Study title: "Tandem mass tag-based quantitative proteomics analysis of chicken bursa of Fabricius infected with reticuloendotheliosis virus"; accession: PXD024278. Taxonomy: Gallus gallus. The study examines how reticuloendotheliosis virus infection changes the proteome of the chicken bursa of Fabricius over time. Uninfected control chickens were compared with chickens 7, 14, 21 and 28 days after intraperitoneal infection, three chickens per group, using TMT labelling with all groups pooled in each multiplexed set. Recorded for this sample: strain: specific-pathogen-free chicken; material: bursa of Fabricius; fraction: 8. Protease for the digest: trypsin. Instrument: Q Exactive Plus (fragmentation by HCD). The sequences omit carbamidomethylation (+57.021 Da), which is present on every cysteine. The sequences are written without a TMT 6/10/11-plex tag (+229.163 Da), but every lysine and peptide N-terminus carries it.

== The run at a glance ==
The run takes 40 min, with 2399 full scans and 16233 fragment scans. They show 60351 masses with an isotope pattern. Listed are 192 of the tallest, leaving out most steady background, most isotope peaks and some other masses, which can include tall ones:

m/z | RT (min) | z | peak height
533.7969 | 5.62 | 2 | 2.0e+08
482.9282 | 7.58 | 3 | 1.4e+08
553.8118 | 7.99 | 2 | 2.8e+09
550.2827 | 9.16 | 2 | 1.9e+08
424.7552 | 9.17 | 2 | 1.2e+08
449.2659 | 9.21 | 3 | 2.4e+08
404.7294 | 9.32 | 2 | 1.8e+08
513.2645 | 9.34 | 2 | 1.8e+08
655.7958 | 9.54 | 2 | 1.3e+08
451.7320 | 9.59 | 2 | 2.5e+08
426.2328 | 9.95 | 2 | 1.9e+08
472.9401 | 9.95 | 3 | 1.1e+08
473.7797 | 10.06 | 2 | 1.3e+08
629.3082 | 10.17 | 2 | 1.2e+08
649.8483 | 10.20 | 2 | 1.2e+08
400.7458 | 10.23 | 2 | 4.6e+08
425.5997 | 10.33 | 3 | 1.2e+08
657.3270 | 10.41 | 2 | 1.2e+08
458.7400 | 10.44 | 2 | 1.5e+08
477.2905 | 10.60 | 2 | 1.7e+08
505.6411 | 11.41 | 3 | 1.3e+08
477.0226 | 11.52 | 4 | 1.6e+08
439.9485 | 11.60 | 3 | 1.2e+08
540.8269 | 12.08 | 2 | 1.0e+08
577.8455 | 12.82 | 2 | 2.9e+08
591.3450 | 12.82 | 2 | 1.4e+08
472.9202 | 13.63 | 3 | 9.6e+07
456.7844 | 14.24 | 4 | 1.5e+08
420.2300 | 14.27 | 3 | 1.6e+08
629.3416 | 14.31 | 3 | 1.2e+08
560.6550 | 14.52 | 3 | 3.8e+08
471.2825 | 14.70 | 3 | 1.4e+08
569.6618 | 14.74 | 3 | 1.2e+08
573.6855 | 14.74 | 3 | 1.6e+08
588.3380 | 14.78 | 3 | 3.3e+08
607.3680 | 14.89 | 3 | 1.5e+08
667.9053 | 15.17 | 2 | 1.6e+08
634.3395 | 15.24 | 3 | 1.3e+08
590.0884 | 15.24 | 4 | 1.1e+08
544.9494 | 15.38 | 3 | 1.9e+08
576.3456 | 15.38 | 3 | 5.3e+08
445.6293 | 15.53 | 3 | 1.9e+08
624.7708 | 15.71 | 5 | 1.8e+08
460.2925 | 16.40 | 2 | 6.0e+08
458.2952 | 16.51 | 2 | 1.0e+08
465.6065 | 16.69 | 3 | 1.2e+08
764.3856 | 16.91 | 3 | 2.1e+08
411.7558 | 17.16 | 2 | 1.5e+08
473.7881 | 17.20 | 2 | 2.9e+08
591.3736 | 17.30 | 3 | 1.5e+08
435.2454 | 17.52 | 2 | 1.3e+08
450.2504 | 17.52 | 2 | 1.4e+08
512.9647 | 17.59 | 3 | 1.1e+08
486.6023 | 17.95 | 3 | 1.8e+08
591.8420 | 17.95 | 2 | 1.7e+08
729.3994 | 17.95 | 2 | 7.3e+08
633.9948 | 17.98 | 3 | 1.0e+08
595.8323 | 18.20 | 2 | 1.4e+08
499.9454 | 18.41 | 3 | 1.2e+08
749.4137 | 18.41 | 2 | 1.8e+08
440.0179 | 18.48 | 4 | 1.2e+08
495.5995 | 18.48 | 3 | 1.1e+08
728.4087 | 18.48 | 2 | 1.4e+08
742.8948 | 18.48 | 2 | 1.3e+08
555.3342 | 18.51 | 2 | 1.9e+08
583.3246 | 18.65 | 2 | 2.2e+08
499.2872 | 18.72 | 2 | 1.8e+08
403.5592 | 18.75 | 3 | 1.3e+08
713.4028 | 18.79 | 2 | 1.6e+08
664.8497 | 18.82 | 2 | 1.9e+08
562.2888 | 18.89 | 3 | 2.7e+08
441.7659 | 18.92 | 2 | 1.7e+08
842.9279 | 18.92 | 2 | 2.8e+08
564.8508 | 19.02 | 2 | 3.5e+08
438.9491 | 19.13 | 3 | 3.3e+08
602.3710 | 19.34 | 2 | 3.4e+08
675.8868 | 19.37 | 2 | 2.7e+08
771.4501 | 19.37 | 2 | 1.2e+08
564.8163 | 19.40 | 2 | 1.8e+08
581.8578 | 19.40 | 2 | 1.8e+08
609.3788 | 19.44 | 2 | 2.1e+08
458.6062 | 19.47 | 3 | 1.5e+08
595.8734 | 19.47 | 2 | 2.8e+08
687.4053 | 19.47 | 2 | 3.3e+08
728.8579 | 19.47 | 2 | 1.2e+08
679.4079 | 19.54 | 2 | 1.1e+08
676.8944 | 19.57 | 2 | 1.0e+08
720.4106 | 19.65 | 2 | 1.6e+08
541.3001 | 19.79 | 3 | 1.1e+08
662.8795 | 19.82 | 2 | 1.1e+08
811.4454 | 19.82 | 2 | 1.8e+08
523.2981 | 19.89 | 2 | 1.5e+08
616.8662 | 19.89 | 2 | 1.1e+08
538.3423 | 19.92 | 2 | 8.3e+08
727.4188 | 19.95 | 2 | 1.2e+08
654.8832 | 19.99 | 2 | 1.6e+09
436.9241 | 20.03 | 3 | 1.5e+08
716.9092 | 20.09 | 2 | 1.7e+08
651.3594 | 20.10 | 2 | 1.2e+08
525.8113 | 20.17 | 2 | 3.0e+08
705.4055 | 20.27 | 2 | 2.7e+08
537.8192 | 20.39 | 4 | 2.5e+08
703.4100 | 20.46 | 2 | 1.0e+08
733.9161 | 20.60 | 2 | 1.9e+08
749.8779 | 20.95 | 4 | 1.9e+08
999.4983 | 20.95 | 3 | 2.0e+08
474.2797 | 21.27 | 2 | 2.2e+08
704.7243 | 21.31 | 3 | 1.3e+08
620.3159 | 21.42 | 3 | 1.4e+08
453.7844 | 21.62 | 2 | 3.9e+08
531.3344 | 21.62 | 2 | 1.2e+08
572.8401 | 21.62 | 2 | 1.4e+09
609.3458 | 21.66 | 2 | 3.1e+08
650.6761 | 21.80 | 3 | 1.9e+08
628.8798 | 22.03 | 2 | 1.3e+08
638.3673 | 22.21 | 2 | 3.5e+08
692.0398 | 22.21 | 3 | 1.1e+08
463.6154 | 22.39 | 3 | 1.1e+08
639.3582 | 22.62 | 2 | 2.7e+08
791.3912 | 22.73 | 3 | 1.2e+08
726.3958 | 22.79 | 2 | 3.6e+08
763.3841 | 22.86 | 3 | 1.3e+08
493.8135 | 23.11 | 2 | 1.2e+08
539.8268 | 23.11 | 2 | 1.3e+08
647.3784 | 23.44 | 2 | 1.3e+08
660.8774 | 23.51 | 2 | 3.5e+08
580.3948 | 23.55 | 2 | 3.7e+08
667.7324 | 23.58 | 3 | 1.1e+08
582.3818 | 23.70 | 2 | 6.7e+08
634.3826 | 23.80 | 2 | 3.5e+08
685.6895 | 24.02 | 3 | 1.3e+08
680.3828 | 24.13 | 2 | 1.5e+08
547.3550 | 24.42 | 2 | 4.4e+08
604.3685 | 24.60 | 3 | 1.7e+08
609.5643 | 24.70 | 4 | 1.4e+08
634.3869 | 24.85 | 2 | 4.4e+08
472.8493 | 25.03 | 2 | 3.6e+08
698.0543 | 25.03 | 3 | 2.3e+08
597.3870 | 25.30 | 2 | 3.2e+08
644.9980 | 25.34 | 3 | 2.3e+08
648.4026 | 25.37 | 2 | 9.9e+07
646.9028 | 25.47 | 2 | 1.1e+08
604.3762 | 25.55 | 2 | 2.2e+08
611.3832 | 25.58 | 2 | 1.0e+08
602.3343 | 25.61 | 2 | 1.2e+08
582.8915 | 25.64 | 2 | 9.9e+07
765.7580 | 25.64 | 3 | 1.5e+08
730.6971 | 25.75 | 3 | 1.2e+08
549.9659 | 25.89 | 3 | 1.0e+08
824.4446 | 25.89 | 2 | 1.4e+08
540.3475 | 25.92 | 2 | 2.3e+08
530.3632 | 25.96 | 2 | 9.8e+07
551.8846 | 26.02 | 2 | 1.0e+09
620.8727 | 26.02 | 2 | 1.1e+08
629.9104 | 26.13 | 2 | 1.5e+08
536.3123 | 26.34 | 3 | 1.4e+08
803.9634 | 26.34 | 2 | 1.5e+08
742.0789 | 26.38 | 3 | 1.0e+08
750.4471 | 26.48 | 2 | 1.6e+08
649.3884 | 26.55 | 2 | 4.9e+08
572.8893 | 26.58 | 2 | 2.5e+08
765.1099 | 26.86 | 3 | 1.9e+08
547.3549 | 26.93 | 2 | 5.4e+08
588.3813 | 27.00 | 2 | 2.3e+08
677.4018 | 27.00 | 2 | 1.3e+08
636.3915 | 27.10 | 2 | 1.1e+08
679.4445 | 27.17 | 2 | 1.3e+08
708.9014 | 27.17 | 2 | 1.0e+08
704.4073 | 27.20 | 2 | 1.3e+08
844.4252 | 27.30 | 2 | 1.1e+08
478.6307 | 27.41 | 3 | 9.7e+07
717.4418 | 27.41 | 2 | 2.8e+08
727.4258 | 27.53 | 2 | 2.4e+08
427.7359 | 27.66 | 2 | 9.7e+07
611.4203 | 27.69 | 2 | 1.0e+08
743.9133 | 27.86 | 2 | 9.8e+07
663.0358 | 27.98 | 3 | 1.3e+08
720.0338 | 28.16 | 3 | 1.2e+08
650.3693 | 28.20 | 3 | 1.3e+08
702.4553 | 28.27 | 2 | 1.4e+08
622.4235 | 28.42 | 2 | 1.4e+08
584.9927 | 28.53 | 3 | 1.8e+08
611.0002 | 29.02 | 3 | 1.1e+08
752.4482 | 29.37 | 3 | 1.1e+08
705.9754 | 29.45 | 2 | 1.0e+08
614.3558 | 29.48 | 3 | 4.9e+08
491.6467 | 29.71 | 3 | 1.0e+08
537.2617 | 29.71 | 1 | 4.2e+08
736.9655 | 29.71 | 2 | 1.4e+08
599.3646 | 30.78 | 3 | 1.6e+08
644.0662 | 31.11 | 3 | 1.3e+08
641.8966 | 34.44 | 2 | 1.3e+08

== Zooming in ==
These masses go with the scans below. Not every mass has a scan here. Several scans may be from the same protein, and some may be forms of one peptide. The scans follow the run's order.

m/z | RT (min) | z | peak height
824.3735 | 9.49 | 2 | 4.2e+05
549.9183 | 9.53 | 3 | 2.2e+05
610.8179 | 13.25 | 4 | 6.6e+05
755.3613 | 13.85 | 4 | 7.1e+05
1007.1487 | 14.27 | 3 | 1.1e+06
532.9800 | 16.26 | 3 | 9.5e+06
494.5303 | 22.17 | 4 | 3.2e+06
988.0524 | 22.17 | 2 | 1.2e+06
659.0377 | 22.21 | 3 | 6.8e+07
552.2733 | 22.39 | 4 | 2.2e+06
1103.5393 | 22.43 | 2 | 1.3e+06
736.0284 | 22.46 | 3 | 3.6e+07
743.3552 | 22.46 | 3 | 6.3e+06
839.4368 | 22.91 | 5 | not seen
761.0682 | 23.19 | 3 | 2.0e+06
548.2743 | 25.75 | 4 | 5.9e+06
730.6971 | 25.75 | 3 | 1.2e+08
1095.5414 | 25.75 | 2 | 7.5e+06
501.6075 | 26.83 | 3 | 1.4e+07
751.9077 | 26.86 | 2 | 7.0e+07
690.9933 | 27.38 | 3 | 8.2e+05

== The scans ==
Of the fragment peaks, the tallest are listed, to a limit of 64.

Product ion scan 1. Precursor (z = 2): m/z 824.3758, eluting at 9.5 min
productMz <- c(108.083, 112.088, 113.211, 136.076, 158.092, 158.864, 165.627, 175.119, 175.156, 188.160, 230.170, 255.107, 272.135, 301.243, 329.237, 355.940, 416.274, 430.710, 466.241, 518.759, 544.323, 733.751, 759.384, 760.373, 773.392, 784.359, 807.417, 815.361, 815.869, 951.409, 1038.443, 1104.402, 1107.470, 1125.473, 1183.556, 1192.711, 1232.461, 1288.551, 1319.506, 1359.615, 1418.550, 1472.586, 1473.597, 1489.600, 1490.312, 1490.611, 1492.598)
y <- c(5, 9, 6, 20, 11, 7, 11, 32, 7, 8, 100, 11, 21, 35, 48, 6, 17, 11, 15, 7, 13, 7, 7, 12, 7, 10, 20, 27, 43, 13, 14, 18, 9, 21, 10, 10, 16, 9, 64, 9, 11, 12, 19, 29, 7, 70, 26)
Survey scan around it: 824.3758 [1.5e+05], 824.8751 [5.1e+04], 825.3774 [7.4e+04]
Possible identities:
- VSQCCSSSYANR, firm, 99%
Source protein: a variant or close relative of Albumin (ALB, P19121)
Marked peaks: 112.088: imm(R-NH3), 136.076: imm(Y), 158.092: y(1)-NH3, 175.119: y(1), 230.170: cleaved tag, 272.135: y(2)-NH3, 301.243: a(1), 329.237: b(1), 416.274: b(2), 544.323: b(3), 784.359: y(7), 815.361: precursor-H2O^2, 815.869: precursor-NH3^2, 951.409: b(6), 1038.443: b(7), 1104.402: y(9), 1107.470: b(8)-H2O, 1125.473: b(8), 1232.461: y(10), 1288.551: b(9), 1319.506: y(11), 1473.597: b(11)

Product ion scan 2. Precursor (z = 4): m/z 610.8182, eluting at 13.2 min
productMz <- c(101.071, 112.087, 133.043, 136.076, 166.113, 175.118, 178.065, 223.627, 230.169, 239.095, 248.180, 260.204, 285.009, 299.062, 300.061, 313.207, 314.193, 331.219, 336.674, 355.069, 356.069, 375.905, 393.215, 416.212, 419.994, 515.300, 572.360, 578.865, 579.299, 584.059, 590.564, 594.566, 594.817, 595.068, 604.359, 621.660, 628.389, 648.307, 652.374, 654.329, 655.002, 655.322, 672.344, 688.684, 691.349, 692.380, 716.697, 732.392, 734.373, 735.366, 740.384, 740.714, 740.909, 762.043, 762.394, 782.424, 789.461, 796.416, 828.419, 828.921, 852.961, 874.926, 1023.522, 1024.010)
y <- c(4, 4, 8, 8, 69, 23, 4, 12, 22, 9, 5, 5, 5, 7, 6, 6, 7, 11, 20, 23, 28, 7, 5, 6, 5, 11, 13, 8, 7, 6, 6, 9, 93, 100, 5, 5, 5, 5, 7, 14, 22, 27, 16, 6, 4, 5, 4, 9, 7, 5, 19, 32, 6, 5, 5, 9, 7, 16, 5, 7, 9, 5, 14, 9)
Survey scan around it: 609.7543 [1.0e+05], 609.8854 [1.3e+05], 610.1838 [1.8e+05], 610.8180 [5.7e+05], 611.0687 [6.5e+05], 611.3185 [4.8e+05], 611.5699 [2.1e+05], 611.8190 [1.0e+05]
Possible identities:
- M(ox)TTIGTKCCQLPEDRR, firm, 99%
Source protein: a variant or close relative of Albumin (ALB, P19121)
Marked peaks: 101.071: imm(Q), 112.087: imm(R-NH3), 133.043: imm(C(cam)), 166.113: y(2)^2, 175.118: y(1), 223.627: y(3)^2, 230.169: cleaved tag, 313.207: y(2)-H2O, 314.193: y(2)-NH3, 331.219: y(2), 336.674: y(5)^2, 393.215: y(6)^2, 515.300: b(3)-CH4SO, 579.299: b(3), 594.817: precursor-CH4SO^4, 595.068: precursor-CH4SO^4+i, 604.359: b(7)^2, 628.389: b(4)-CH4SO, 654.329: y(5)-H2O, 655.002: y(14)^3, 655.322: y(5)-NH3, 672.344: y(5), 688.684: y(15)^3, 692.380: b(4), 828.419: b(10)^2, 828.921: b(10)^2+i, 1023.522: y(15)-H2O^2, 1024.010: y(15)-NH3^2

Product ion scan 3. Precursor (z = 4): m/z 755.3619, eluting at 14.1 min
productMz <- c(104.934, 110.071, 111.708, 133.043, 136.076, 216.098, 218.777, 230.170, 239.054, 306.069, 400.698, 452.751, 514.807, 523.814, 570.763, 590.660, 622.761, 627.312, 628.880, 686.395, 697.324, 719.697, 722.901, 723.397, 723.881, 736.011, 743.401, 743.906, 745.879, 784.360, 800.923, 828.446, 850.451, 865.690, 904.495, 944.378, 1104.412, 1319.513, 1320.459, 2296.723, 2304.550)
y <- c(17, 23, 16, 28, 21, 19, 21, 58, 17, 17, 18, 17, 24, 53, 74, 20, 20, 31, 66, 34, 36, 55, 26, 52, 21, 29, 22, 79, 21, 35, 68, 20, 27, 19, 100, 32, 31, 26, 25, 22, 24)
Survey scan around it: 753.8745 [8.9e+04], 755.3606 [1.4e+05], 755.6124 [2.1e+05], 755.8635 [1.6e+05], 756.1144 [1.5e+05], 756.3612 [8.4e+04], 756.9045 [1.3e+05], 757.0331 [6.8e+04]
Relative to scan 1, this peptide measures about 1370.68 Da heavier. Shared peaks include that scan's y(7), y(9) and y(11).
Possible identities:
- KQETTPIN(deam)DNVSQCCSSSYANR, good, 90%
Source protein: a variant or close relative of Albumin (ALB, P19121)
Marked peaks: 133.043: imm(C(cam)), 136.076: imm(Y), 230.170: cleaved tag, 514.807: b(5)-H2O^2, 523.814: b(5)^2, 628.880: b(7)^2, 686.395: b(8)^2, 697.324: y(6), 743.906: b(9)^2, 784.360: y(7), 800.923: b(10)^2, 850.451: b(11)^2, 944.378: y(8), 1104.412: y(9), 1319.513: y(11)

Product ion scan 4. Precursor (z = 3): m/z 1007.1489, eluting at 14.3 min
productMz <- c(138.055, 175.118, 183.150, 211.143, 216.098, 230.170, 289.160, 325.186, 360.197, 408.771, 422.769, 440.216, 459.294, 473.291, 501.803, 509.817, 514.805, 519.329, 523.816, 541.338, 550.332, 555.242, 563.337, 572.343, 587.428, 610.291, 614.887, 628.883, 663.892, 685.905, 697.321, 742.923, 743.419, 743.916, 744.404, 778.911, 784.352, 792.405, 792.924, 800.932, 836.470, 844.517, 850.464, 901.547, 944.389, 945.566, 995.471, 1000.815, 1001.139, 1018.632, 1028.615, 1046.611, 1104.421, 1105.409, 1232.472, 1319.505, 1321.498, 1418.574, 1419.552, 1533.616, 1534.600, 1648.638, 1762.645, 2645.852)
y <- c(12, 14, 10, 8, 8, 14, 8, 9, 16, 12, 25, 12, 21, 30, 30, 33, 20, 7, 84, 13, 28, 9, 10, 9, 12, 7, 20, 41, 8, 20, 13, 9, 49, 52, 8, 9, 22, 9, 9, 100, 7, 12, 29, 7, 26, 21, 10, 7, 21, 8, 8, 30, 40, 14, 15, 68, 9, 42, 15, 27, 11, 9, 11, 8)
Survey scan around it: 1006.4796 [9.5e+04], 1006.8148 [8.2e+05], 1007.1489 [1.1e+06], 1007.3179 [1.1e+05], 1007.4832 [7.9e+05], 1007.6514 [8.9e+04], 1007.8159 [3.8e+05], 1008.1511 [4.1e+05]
Possible identities:
- KQETTPINDN(deam)VSQCCSSSYANR picked at isotope +1, good, 90%
Source protein: a variant or close relative of Albumin (ALB, P19121)
Marked peaks: 175.118: y(1), 183.150: int PI-CO, 211.143: int PI, 216.098: int SQ, 230.170: cleaved tag, 289.160: y(2), 325.186: int PIN, 360.197: y(3), 422.769: b(3)^2, 473.291: b(4)^2, 514.805: b(5)-H2O^2, 523.816: b(5)^2, 555.242: int PINDN(deam), 563.337: b(6)-H2O^2, 572.343: b(6)^2, 587.428: b(1), 610.291: y(5), 628.883: b(7)^2, 685.905: b(8)^2, 697.321: y(6), 743.419: b(9)^2, 743.916: b(9)^2+i, 784.352: y(7), 792.405: b(10)-NH3^2, 800.932: b(10)^2, 844.517: b(3), 850.464: b(11)^2, 944.389: y(8), 945.566: b(4), 1000.815: precursor-H2O^3, 1001.139: precursor-NH3^3, 1018.632: a(5), 1028.615: b(5)-H2O, 1046.611: b(5), 1104.421: y(9), 1232.472: y(10), 1319.505: y(11), 1418.574: y(12), 1533.616: y(13), 1648.638: y(14), 1762.645: y(15)

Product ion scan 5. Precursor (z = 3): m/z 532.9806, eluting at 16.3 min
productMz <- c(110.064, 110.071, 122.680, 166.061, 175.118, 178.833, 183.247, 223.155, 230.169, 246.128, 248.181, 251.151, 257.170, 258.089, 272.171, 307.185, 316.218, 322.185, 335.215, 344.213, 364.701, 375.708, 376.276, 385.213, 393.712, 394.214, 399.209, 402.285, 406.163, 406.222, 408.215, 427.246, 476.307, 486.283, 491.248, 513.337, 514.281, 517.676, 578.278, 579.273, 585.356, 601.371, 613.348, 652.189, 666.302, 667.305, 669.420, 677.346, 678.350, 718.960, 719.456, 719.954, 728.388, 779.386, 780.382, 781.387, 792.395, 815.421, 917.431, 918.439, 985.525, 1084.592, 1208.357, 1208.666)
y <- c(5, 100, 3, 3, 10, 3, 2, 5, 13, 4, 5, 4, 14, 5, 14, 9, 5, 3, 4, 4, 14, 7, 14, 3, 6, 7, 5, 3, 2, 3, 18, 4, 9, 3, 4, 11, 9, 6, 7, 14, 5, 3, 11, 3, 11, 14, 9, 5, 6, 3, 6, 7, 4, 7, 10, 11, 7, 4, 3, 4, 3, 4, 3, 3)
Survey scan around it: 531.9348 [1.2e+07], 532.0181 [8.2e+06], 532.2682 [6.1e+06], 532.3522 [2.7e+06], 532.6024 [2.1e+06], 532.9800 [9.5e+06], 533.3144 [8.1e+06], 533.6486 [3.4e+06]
Possible identities:
- FVHDSIGVHK, firm, 99%
Source protein: Albumin (ALB, P19121)
Marked peaks: 110.071: imm(H), 230.169: cleaved tag, 257.170: y(2)^2, 307.185: b(3)^2, 335.215: y(4)^2, 364.701: b(4)^2, 376.276: y(1), 399.209: b(5)-H2O^2, 408.215: b(5)^2, 476.307: b(2), 513.337: y(2), 669.420: y(4), 728.388: b(4), 815.421: b(5), 985.525: b(7), 1084.592: b(8)

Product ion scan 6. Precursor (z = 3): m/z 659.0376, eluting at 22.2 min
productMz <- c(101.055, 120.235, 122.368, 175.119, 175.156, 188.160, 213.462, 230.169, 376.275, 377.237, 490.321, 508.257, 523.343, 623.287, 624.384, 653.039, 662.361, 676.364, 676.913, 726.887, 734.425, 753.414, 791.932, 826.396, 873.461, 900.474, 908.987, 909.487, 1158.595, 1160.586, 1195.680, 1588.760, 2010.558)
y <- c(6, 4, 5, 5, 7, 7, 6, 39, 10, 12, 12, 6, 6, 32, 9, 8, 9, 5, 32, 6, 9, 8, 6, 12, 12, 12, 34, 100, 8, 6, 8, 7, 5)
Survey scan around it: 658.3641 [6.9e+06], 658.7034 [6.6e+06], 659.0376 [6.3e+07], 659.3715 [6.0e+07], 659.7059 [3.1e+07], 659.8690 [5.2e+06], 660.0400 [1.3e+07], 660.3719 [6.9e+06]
Possible identities:
- YN(deam)DLKEETFK, firm, 98%
Source protein: Albumin (ALB, P19121)
Marked peaks: 230.169: cleaved tag, 376.275: y(1), 508.257: b(2), 523.343: y(2), 623.287: b(3), 624.384: y(3), 653.039: precursor-H2O^3, 676.364: b(7)^2, 676.913: y(7)^2, 726.887: b(8)^2, 734.425: y(8)^2, 791.932: y(9)^2

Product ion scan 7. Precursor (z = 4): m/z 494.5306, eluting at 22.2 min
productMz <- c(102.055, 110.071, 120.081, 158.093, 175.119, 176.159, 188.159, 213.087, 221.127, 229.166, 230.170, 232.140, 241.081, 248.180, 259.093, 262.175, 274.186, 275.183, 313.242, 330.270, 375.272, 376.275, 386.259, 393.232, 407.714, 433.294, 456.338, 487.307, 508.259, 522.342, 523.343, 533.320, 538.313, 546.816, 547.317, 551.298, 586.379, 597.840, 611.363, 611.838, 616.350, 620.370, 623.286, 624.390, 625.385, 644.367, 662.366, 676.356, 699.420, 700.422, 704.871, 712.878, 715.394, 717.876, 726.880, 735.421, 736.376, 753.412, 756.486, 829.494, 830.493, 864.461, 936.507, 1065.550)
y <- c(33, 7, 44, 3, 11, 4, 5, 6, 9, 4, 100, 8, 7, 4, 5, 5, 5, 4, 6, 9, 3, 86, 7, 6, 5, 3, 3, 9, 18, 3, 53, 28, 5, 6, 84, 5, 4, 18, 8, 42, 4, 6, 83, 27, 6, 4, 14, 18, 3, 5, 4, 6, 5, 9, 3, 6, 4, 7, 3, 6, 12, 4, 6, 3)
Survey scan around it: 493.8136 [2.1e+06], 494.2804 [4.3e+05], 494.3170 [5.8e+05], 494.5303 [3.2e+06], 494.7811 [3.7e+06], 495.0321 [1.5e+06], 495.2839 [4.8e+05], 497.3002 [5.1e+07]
Same neutral mass as scan 6, in a different charge state and at about the same time. The peaks in common include that scan's b(2), b(3), b(7)^2, b(8)^2, y(1), y(2) and y(3).
Possible identities:
- YN(deam)DLKEETFK, firm, 99%
Source protein: Albumin (ALB, P19121)
Marked peaks: 102.055: imm(E), 120.081: imm(F), 230.170: cleaved tag, 241.081: int EE-H2O, 259.093: int EE, 262.175: y(2)^2, 376.275: y(1), 393.232: b(1), 487.307: int KE, 508.259: b(2), 523.343: y(2), 538.313: b(5)-H2O^2, 547.317: b(5)^2, 611.363: y(6)-H2O^2, 611.838: b(6)^2, 616.350: int KEE, 620.370: y(6)^2, 623.286: b(3), 624.390: y(3), 676.356: b(7)^2, 717.876: b(8)-H2O^2, 726.880: b(8)^2, 735.421: y(4)-H2O, 736.376: b(4), 864.461: y(5)-H2O

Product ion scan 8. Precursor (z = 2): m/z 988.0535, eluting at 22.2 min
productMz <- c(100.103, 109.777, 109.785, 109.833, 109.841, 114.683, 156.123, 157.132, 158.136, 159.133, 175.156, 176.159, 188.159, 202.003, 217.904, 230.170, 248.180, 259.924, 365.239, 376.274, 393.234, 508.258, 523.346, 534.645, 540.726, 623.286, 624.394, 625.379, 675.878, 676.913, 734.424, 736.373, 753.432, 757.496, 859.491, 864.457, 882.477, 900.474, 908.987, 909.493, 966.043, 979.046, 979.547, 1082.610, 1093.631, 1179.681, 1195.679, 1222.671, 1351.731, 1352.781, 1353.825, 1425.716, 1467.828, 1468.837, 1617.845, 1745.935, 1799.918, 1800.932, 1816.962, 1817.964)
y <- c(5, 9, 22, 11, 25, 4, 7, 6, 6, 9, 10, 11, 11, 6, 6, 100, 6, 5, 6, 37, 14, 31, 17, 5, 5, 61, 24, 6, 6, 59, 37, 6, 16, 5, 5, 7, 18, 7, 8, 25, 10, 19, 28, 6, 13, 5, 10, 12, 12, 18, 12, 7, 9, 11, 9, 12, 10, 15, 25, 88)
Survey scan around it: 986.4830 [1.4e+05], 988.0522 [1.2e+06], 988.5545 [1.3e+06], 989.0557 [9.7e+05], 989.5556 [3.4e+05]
The same neutral mass as scan 7, in a different charge state and at about the same time. Shared peaks include that scan's b(1), b(2), b(3), b(4), y(1), y(2) and y(3).
Possible identities:
- YN(deam)DLKEETFK, firm, 99%
Source protein: Albumin (ALB, P19121)
Marked peaks: 230.170: cleaved tag, 365.239: a(1), 376.274: y(1), 393.234: b(1), 508.258: b(2), 523.346: y(2), 623.286: b(3), 624.394: y(3), 676.913: y(7)^2, 734.424: y(8)^2, 736.373: b(4), 753.432: y(4), 864.457: y(5)-H2O, 882.477: y(5), 979.046: precursor-H2O^2, 979.547: precursor-NH3^2, 1093.631: b(5), 1222.671: b(6), 1351.731: b(7), 1467.828: y(8), 1468.837: y(8)+i

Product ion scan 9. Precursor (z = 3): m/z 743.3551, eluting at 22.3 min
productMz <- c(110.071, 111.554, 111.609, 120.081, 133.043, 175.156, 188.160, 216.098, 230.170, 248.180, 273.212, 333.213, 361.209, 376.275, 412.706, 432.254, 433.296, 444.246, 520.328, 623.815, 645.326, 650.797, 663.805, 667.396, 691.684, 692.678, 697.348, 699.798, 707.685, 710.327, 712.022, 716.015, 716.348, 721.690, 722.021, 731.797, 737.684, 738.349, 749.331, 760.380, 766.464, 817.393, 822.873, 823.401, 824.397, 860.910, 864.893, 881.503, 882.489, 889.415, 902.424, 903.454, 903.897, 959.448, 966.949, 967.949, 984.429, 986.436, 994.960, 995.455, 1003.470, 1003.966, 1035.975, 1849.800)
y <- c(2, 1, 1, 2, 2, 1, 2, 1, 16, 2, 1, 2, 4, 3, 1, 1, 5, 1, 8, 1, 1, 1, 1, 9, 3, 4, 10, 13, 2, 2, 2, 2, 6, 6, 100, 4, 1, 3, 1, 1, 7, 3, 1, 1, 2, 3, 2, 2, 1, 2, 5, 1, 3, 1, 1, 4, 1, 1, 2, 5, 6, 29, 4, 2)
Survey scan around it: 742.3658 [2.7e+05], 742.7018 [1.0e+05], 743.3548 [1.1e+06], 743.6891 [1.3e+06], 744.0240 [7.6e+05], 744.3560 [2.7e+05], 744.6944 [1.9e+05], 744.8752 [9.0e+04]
Possible identities:
- MM(ox)SNLCSQQDVFSGK and a sodium ion in place of a proton (+21.982 Da), position not fixed by the fragments, fair, 75%
- M(ox)MSNLCSQQDVFSGK, carrying a sodium ion in place of a proton (+21.982 Da) at an undetermined site, speculative, 10%
Localization is not certain.
Source protein: Albumin (ALB, P19121)
Marked peaks under the best match: 120.081: imm(F), 133.043: imm(C(cam)), 230.170: cleaved tag, 333.213: a(1), 361.209: b(1), 376.275: y(1), 433.296: y(2), 444.246: b(2)-CH4SO, 520.328: y(3), 623.815: y(9)^2, 645.326: b(4)-CH4SO, 667.396: y(4), 722.021: precursor-CH4SO^3, 737.684: precursor-NH3^3, 766.464: y(5), 817.393: y(12)^2, 860.910: y(13)^2

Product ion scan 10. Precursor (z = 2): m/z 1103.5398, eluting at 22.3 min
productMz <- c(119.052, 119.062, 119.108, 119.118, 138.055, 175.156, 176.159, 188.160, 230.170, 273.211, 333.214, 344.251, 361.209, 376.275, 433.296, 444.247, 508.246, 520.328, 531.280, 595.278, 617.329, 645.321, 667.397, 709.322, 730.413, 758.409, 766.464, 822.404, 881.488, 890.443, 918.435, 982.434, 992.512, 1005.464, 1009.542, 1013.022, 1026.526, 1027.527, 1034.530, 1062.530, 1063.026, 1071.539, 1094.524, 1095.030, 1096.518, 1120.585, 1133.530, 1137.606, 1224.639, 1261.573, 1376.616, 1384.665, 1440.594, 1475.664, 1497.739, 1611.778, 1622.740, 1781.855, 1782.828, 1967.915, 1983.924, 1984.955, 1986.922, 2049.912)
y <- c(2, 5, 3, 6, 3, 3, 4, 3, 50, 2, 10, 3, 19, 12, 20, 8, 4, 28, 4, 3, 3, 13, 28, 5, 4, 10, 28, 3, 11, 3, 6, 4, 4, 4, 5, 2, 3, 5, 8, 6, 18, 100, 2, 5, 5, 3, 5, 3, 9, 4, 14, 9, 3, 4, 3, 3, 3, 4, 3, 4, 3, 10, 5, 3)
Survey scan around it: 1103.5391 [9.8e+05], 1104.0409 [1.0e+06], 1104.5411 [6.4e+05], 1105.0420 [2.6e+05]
Possible identities:
- MM(ox)SNLCSQQDVFSGK, firm, 98%
Source protein: Albumin (ALB, P19121)
Marked peaks: 230.170: cleaved tag, 333.214: a(1), 361.209: b(1), 376.275: y(1), 433.296: y(2), 444.247: b(2)-CH4SO, 508.246: b(2), 520.328: y(3), 531.280: b(3)-CH4SO, 595.278: b(3), 645.321: b(4)-CH4SO, 667.397: y(4), 709.322: b(4), 758.409: b(5)-CH4SO, 766.464: y(5), 822.404: b(5), 881.488: y(6), 918.435: b(6)-CH4SO, 982.434: b(6), 992.512: y(7)-NH3, 1005.464: b(7)-CH4SO, 1009.542: y(7), 1071.539: precursor-CH4SO^2, 1094.524: precursor-H2O^2, 1095.030: precursor-NH3^2, 1120.585: y(8)-NH3, 1133.530: b(8)-CH4SO, 1137.606: y(8), 1224.639: y(9), 1376.616: b(10)-CH4SO, 1384.665: y(10), 1440.594: b(10), 1497.739: y(11), 1611.778: y(12), 1622.740: b(12)-CH4SO, 1781.855: y(14)-CH4SO

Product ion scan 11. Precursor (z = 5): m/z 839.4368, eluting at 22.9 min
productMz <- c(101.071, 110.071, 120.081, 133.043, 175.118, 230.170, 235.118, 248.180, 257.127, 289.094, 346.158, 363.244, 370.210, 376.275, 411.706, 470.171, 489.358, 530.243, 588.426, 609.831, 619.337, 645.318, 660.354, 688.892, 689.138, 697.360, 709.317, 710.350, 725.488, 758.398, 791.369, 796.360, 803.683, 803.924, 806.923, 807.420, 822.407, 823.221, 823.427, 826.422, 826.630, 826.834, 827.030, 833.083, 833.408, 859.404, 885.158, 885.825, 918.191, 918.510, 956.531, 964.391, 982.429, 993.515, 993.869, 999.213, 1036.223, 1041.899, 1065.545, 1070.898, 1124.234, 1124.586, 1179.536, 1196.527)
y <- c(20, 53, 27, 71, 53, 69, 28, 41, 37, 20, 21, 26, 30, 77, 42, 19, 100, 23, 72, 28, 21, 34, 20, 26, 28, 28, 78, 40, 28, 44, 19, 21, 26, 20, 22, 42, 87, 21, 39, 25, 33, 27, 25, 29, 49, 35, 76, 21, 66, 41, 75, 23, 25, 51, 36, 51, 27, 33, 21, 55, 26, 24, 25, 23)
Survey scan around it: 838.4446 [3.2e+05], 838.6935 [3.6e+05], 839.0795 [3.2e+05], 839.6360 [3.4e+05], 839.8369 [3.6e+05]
Possible identities:
- M(ox)MSNLCSQQDVFSGKIKDCCEKPIVER picked at isotope +1, tentative, 55%
- MM(ox)SNLCSQQDVFSGKIKDCCEKPIVER picked at isotope +1, speculative, 35%
Localization is not certain.
Source protein: Albumin (ALB, P19121)
Marked peaks under the best match: 101.071: imm(Q), 120.081: imm(F), 133.043: imm(C(cam)), 175.118: y(1), 230.170: cleaved tag, 645.318: b(4)-CH4SO, 709.317: b(4), 758.398: b(5)-CH4SO, 822.407: b(5), 885.158: y(16)^3, 918.191: y(17)^3, 956.531: y(18)^3, 982.429: b(6), 999.213: y(19)^3, 1041.899: y(20)^3, 1070.898: y(21)^3

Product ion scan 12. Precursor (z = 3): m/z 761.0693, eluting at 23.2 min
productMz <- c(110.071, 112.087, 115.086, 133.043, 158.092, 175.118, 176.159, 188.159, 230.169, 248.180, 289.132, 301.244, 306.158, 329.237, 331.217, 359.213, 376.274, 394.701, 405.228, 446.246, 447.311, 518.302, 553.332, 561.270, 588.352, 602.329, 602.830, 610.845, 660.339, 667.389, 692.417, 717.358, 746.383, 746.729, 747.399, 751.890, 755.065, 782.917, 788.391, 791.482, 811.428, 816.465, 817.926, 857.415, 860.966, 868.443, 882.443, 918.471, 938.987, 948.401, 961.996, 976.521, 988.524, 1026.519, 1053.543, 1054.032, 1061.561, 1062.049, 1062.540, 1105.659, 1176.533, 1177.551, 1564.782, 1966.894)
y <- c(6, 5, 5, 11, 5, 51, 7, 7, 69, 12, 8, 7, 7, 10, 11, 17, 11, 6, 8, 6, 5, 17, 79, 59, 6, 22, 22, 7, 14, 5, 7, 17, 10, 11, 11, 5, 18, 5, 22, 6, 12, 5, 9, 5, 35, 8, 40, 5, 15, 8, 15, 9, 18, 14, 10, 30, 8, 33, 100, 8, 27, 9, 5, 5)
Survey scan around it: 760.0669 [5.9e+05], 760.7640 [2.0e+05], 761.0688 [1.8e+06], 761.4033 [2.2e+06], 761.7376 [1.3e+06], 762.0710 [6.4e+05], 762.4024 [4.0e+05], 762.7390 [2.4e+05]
Possible identities:
- ESDVGACLDTKEIVMR, firm, 99%
Source protein: Albumin (ALB, P19121)
Marked peaks: 112.087: imm(R-NH3), 133.043: imm(C(cam)), 158.092: y(1)-NH3, 175.118: y(1), 230.169: cleaved tag, 289.132: y(2)-NH3, 306.158: y(2), 331.217: a(1), 359.213: b(1), 405.228: y(3), 446.246: b(2), 518.302: y(4), 553.332: y(7)^2, 561.270: b(3), 588.352: int TKE, 602.329: y(8)-NH3^2, 602.830: y(8)-NH3^2+i, 610.845: y(8)^2, 660.339: b(4), 667.389: y(9)^2, 717.358: b(5), 747.399: y(10)^2, 755.065: precursor-H2O^3, 782.917: y(11)^2, 788.391: b(6), 811.428: y(12)^2, 817.926: b(11)^2, 860.966: y(13)^2, 882.443: b(12)^2, 918.471: y(14)^2, 938.987: b(13)^2, 961.996: y(15)^2, 988.524: b(14)^2, 1054.032: b(15)^2, 1105.659: y(7), 1176.533: b(9)

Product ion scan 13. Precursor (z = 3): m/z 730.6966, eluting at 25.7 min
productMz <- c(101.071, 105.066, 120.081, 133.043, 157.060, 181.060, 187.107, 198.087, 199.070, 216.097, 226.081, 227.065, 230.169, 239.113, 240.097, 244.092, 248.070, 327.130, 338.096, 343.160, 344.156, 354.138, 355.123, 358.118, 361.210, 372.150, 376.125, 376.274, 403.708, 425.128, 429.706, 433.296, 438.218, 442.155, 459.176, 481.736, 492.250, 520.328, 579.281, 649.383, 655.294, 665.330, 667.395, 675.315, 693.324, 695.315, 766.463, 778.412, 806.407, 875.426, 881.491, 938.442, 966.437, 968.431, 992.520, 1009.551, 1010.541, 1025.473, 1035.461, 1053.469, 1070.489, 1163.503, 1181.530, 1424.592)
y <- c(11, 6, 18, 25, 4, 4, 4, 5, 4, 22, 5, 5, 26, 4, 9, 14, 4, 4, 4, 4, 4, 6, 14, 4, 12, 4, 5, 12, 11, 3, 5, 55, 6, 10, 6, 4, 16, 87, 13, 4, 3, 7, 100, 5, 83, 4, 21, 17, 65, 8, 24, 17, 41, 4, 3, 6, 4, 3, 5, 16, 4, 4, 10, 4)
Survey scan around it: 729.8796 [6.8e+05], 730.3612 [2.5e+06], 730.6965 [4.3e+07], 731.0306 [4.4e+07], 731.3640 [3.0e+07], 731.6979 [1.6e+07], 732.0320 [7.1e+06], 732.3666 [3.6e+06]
Relative to scan 10, this peptide measures about 16.00 Da lighter. Recurring here: that scan's b(1), y(1), y(2), y(3), y(4), y(5), y(6) and y(7). Moved by the same mass: scan 10's b(2) to 492.250, b(3) to 579.281, b(4) to 693.324, b(5) to 806.407, b(6) to 966.437.
Possible identities:
- MMSNLCSQQDVFSGK, firm, 99%
Source protein: Albumin (ALB, P19121)
Marked peaks: 101.071: imm(Q), 120.081: imm(F), 133.043: imm(C(cam)), 198.087: int SQ-H2O, 216.097: int SQ, 230.169: cleaved tag, 244.092: int QD, 248.070: int CS, 343.160: int QDV, 344.156: int SQQ, 358.118: int CSQ-H2O, 361.210: b(1), 372.150: int QQD, 376.125: int CSQ, 376.274: y(1), 433.296: y(2), 492.250: b(2), 520.328: y(3), 579.281: b(3), 649.383: y(4)-H2O, 665.330: a(4), 667.395: y(4), 675.315: b(4)-H2O, 693.324: b(4), 766.463: y(5), 778.412: a(5), 806.407: b(5), 881.491: y(6), 938.442: a(6), 966.437: b(6), 992.520: y(7)-NH3, 1009.551: y(7), 1025.473: a(7), 1035.461: b(7)-H2O, 1053.469: b(7), 1181.530: b(8)

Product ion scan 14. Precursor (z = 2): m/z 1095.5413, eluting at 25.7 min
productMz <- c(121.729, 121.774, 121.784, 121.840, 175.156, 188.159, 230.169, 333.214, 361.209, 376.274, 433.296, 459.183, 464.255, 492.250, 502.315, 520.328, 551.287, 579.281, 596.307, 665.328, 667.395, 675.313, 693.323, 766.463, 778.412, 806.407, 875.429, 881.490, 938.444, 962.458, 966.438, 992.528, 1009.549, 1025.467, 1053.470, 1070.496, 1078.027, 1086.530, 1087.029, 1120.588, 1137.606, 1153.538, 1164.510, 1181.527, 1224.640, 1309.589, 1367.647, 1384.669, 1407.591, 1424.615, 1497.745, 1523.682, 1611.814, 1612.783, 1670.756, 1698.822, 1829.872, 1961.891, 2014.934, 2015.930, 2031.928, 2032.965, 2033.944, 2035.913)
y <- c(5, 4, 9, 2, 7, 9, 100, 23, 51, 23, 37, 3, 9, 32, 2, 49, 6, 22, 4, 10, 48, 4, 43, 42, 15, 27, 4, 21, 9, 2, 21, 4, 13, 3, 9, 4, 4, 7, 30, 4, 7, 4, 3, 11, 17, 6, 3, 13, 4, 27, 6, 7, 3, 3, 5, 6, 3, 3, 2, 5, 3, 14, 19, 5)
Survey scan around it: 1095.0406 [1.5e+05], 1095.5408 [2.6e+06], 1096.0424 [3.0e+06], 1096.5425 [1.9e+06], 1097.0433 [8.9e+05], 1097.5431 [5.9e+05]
The same neutral mass as scan 13, at another charge and at about the same time. Shared peaks include that scan's b(8), y(1), y(2), y(3), y(4), y(5), y(6) and y(7).
Possible identities:
- MMSNLCSQQDVFSGK, firm, 99%
Source protein: Albumin (ALB, P19121)
Marked peaks: 230.169: cleaved tag, 333.214: a(1), 361.209: b(1), 376.274: y(1), 433.296: y(2), 459.183: int SQQD, 464.255: a(2), 492.250: b(2), 502.315: y(3)-H2O, 520.328: y(3), 551.287: a(3), 579.281: b(3), 665.328: a(4), 667.395: y(4), 675.313: b(4)-H2O, 693.323: b(4), 766.463: y(5), 778.412: a(5), 806.407: b(5), 881.490: y(6), 938.444: a(6), 966.438: b(6), 992.528: y(7)-NH3, 1009.549: y(7), 1053.470: b(7), 1086.530: precursor-H2O^2, 1087.029: precursor-NH3^2, 1120.588: y(8)-NH3, 1137.606: y(8), 1153.538: a(8), 1164.510: b(8)-NH3, 1181.527: b(8), 1224.640: y(9), 1309.589: b(9), 1367.647: y(10)-NH3, 1384.669: y(10), 1407.591: b(10)-NH3, 1424.615: b(10), 1497.745: y(11), 1523.682: b(11), 1670.756: b(12), 1698.822: y(13), 1829.872: y(14)

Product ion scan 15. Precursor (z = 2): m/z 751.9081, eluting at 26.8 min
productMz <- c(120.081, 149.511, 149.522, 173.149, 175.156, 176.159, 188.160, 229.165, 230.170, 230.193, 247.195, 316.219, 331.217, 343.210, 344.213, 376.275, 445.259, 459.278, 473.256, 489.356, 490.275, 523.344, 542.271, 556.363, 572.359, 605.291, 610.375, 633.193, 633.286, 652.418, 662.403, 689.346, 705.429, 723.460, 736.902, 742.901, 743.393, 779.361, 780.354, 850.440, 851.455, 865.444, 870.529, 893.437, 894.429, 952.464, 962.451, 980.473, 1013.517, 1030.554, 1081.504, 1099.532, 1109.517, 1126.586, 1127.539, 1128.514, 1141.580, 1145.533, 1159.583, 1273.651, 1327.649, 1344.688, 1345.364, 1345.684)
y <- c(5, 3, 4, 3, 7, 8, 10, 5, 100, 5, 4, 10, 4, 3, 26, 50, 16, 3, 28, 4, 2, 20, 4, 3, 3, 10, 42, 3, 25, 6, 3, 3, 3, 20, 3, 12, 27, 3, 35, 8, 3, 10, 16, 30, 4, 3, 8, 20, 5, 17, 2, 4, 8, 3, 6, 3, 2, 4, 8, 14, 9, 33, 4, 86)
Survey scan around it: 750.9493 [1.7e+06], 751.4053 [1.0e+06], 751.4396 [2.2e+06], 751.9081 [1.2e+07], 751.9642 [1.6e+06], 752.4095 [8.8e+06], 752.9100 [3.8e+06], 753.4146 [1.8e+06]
Possible identities:
- NECFLSFK, firm, 99%
Source protein: Albumin (ALB, P19121)
Marked peaks: 120.081: imm(F), 230.170: cleaved tag, 316.219: a(1), 344.213: b(1), 376.275: y(1), 445.259: a(2), 473.256: b(2), 523.344: y(2), 605.291: a(3), 610.375: y(3), 633.286: b(3), 723.460: y(4), 742.901: precursor-H2O^2, 743.393: precursor-NH3^2, 780.354: b(4), 865.444: a(5), 870.529: y(5), 893.437: b(5), 962.451: b(6)-H2O, 980.473: b(6), 1030.554: y(6), 1127.539: b(7), 1141.580: y(7)-H2O

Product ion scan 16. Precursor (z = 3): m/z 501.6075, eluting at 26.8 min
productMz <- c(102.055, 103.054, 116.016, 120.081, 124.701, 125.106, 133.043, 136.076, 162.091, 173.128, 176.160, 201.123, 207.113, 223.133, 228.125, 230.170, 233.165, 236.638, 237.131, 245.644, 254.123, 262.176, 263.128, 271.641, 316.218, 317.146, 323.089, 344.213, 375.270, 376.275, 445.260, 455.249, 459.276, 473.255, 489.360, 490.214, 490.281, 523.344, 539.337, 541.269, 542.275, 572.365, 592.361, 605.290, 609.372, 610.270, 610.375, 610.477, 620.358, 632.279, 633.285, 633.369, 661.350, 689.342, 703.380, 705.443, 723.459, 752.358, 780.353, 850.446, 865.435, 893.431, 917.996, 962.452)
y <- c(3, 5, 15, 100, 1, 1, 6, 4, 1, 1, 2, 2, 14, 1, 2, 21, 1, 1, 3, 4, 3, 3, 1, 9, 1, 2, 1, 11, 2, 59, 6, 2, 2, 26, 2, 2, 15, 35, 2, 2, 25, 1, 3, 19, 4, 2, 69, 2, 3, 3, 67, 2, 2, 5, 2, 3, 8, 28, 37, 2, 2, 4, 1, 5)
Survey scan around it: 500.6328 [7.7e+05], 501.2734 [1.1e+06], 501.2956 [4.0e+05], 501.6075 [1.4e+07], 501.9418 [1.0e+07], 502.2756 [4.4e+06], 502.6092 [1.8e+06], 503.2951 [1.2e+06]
Same neutral mass as scan 15, at another charge and at about the same time. Shared peaks include that scan's b(2), b(3), b(4), b(5), y(1), y(2), y(3) and y(4).
Possible identities:
- NECFLSFK, firm, 99%
Source protein: Albumin (ALB, P19121)
Marked peaks: 102.055: imm(E), 120.081: imm(F), 133.043: imm(C(cam)), 173.128: int LS-CO, 201.123: int LS, 230.170: cleaved tag, 262.176: y(2)^2, 316.218: a(1), 344.213: b(1), 376.275: y(1), 445.260: a(2), 455.249: b(2)-H2O, 473.255: b(2), 523.344: y(2), 592.361: y(3)-H2O, 605.290: a(3), 610.375: y(3), 633.285: b(3), 705.443: y(4)-H2O, 723.459: y(4), 752.358: a(4), 780.353: b(4), 893.431: b(5), 962.452: b(6)-H2O

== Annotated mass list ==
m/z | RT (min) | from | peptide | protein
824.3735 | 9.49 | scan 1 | VSQCCSSSYANR | a variant or close relative of ALB
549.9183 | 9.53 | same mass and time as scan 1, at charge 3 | VSQCCSSSYANR | a variant or close relative of ALB
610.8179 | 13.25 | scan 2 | M(ox)TTIGTKCCQLPEDRR | a variant or close relative of ALB
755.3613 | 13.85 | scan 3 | KQETTPIN(deam)DNVSQCCSSSYANR | a variant or close relative of ALB
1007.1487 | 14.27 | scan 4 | KQETTPINDN(deam)VSQCCSSSYANR picked at isotope +1 | a variant or close relative of ALB
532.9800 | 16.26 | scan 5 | FVHDSIGVHK | ALB
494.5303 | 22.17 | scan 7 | YN(deam)DLKEETFK | ALB
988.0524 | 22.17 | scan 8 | YN(deam)DLKEETFK | ALB
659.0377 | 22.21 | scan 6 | YN(deam)DLKEETFK | ALB
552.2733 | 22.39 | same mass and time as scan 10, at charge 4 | MM(ox)SNLCSQQDVFSGK | ALB
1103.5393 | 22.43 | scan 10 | MM(ox)SNLCSQQDVFSGK | ALB
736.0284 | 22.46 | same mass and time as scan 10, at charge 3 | MM(ox)SNLCSQQDVFSGK | ALB
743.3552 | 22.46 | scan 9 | MM(ox)SNLCSQQDVFSGK + a sodium ion in place of a proton (+21.982 Da) (site open) (site uncertain) | ALB
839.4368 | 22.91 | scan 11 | M(ox)MSNLCSQQDVFSGKIKDCCEKPIVER picked at isotope +1 (site uncertain) | ALB
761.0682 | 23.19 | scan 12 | ESDVGACLDTKEIVMR | ALB
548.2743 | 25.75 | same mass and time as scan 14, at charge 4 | MMSNLCSQQDVFSGK | ALB
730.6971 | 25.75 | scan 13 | MMSNLCSQQDVFSGK | ALB
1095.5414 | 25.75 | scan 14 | MMSNLCSQQDVFSGK | ALB
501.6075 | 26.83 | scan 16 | NECFLSFK | ALB
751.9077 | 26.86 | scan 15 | NECFLSFK | ALB
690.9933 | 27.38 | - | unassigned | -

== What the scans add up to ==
- Scans 1, 2, 3, 4, 5, 6, 7, 8, 9, 10, 11, 12, 13, 14, 15 and 16: 9 peptides of Albumin (ALB, P19121) or of its close relatives.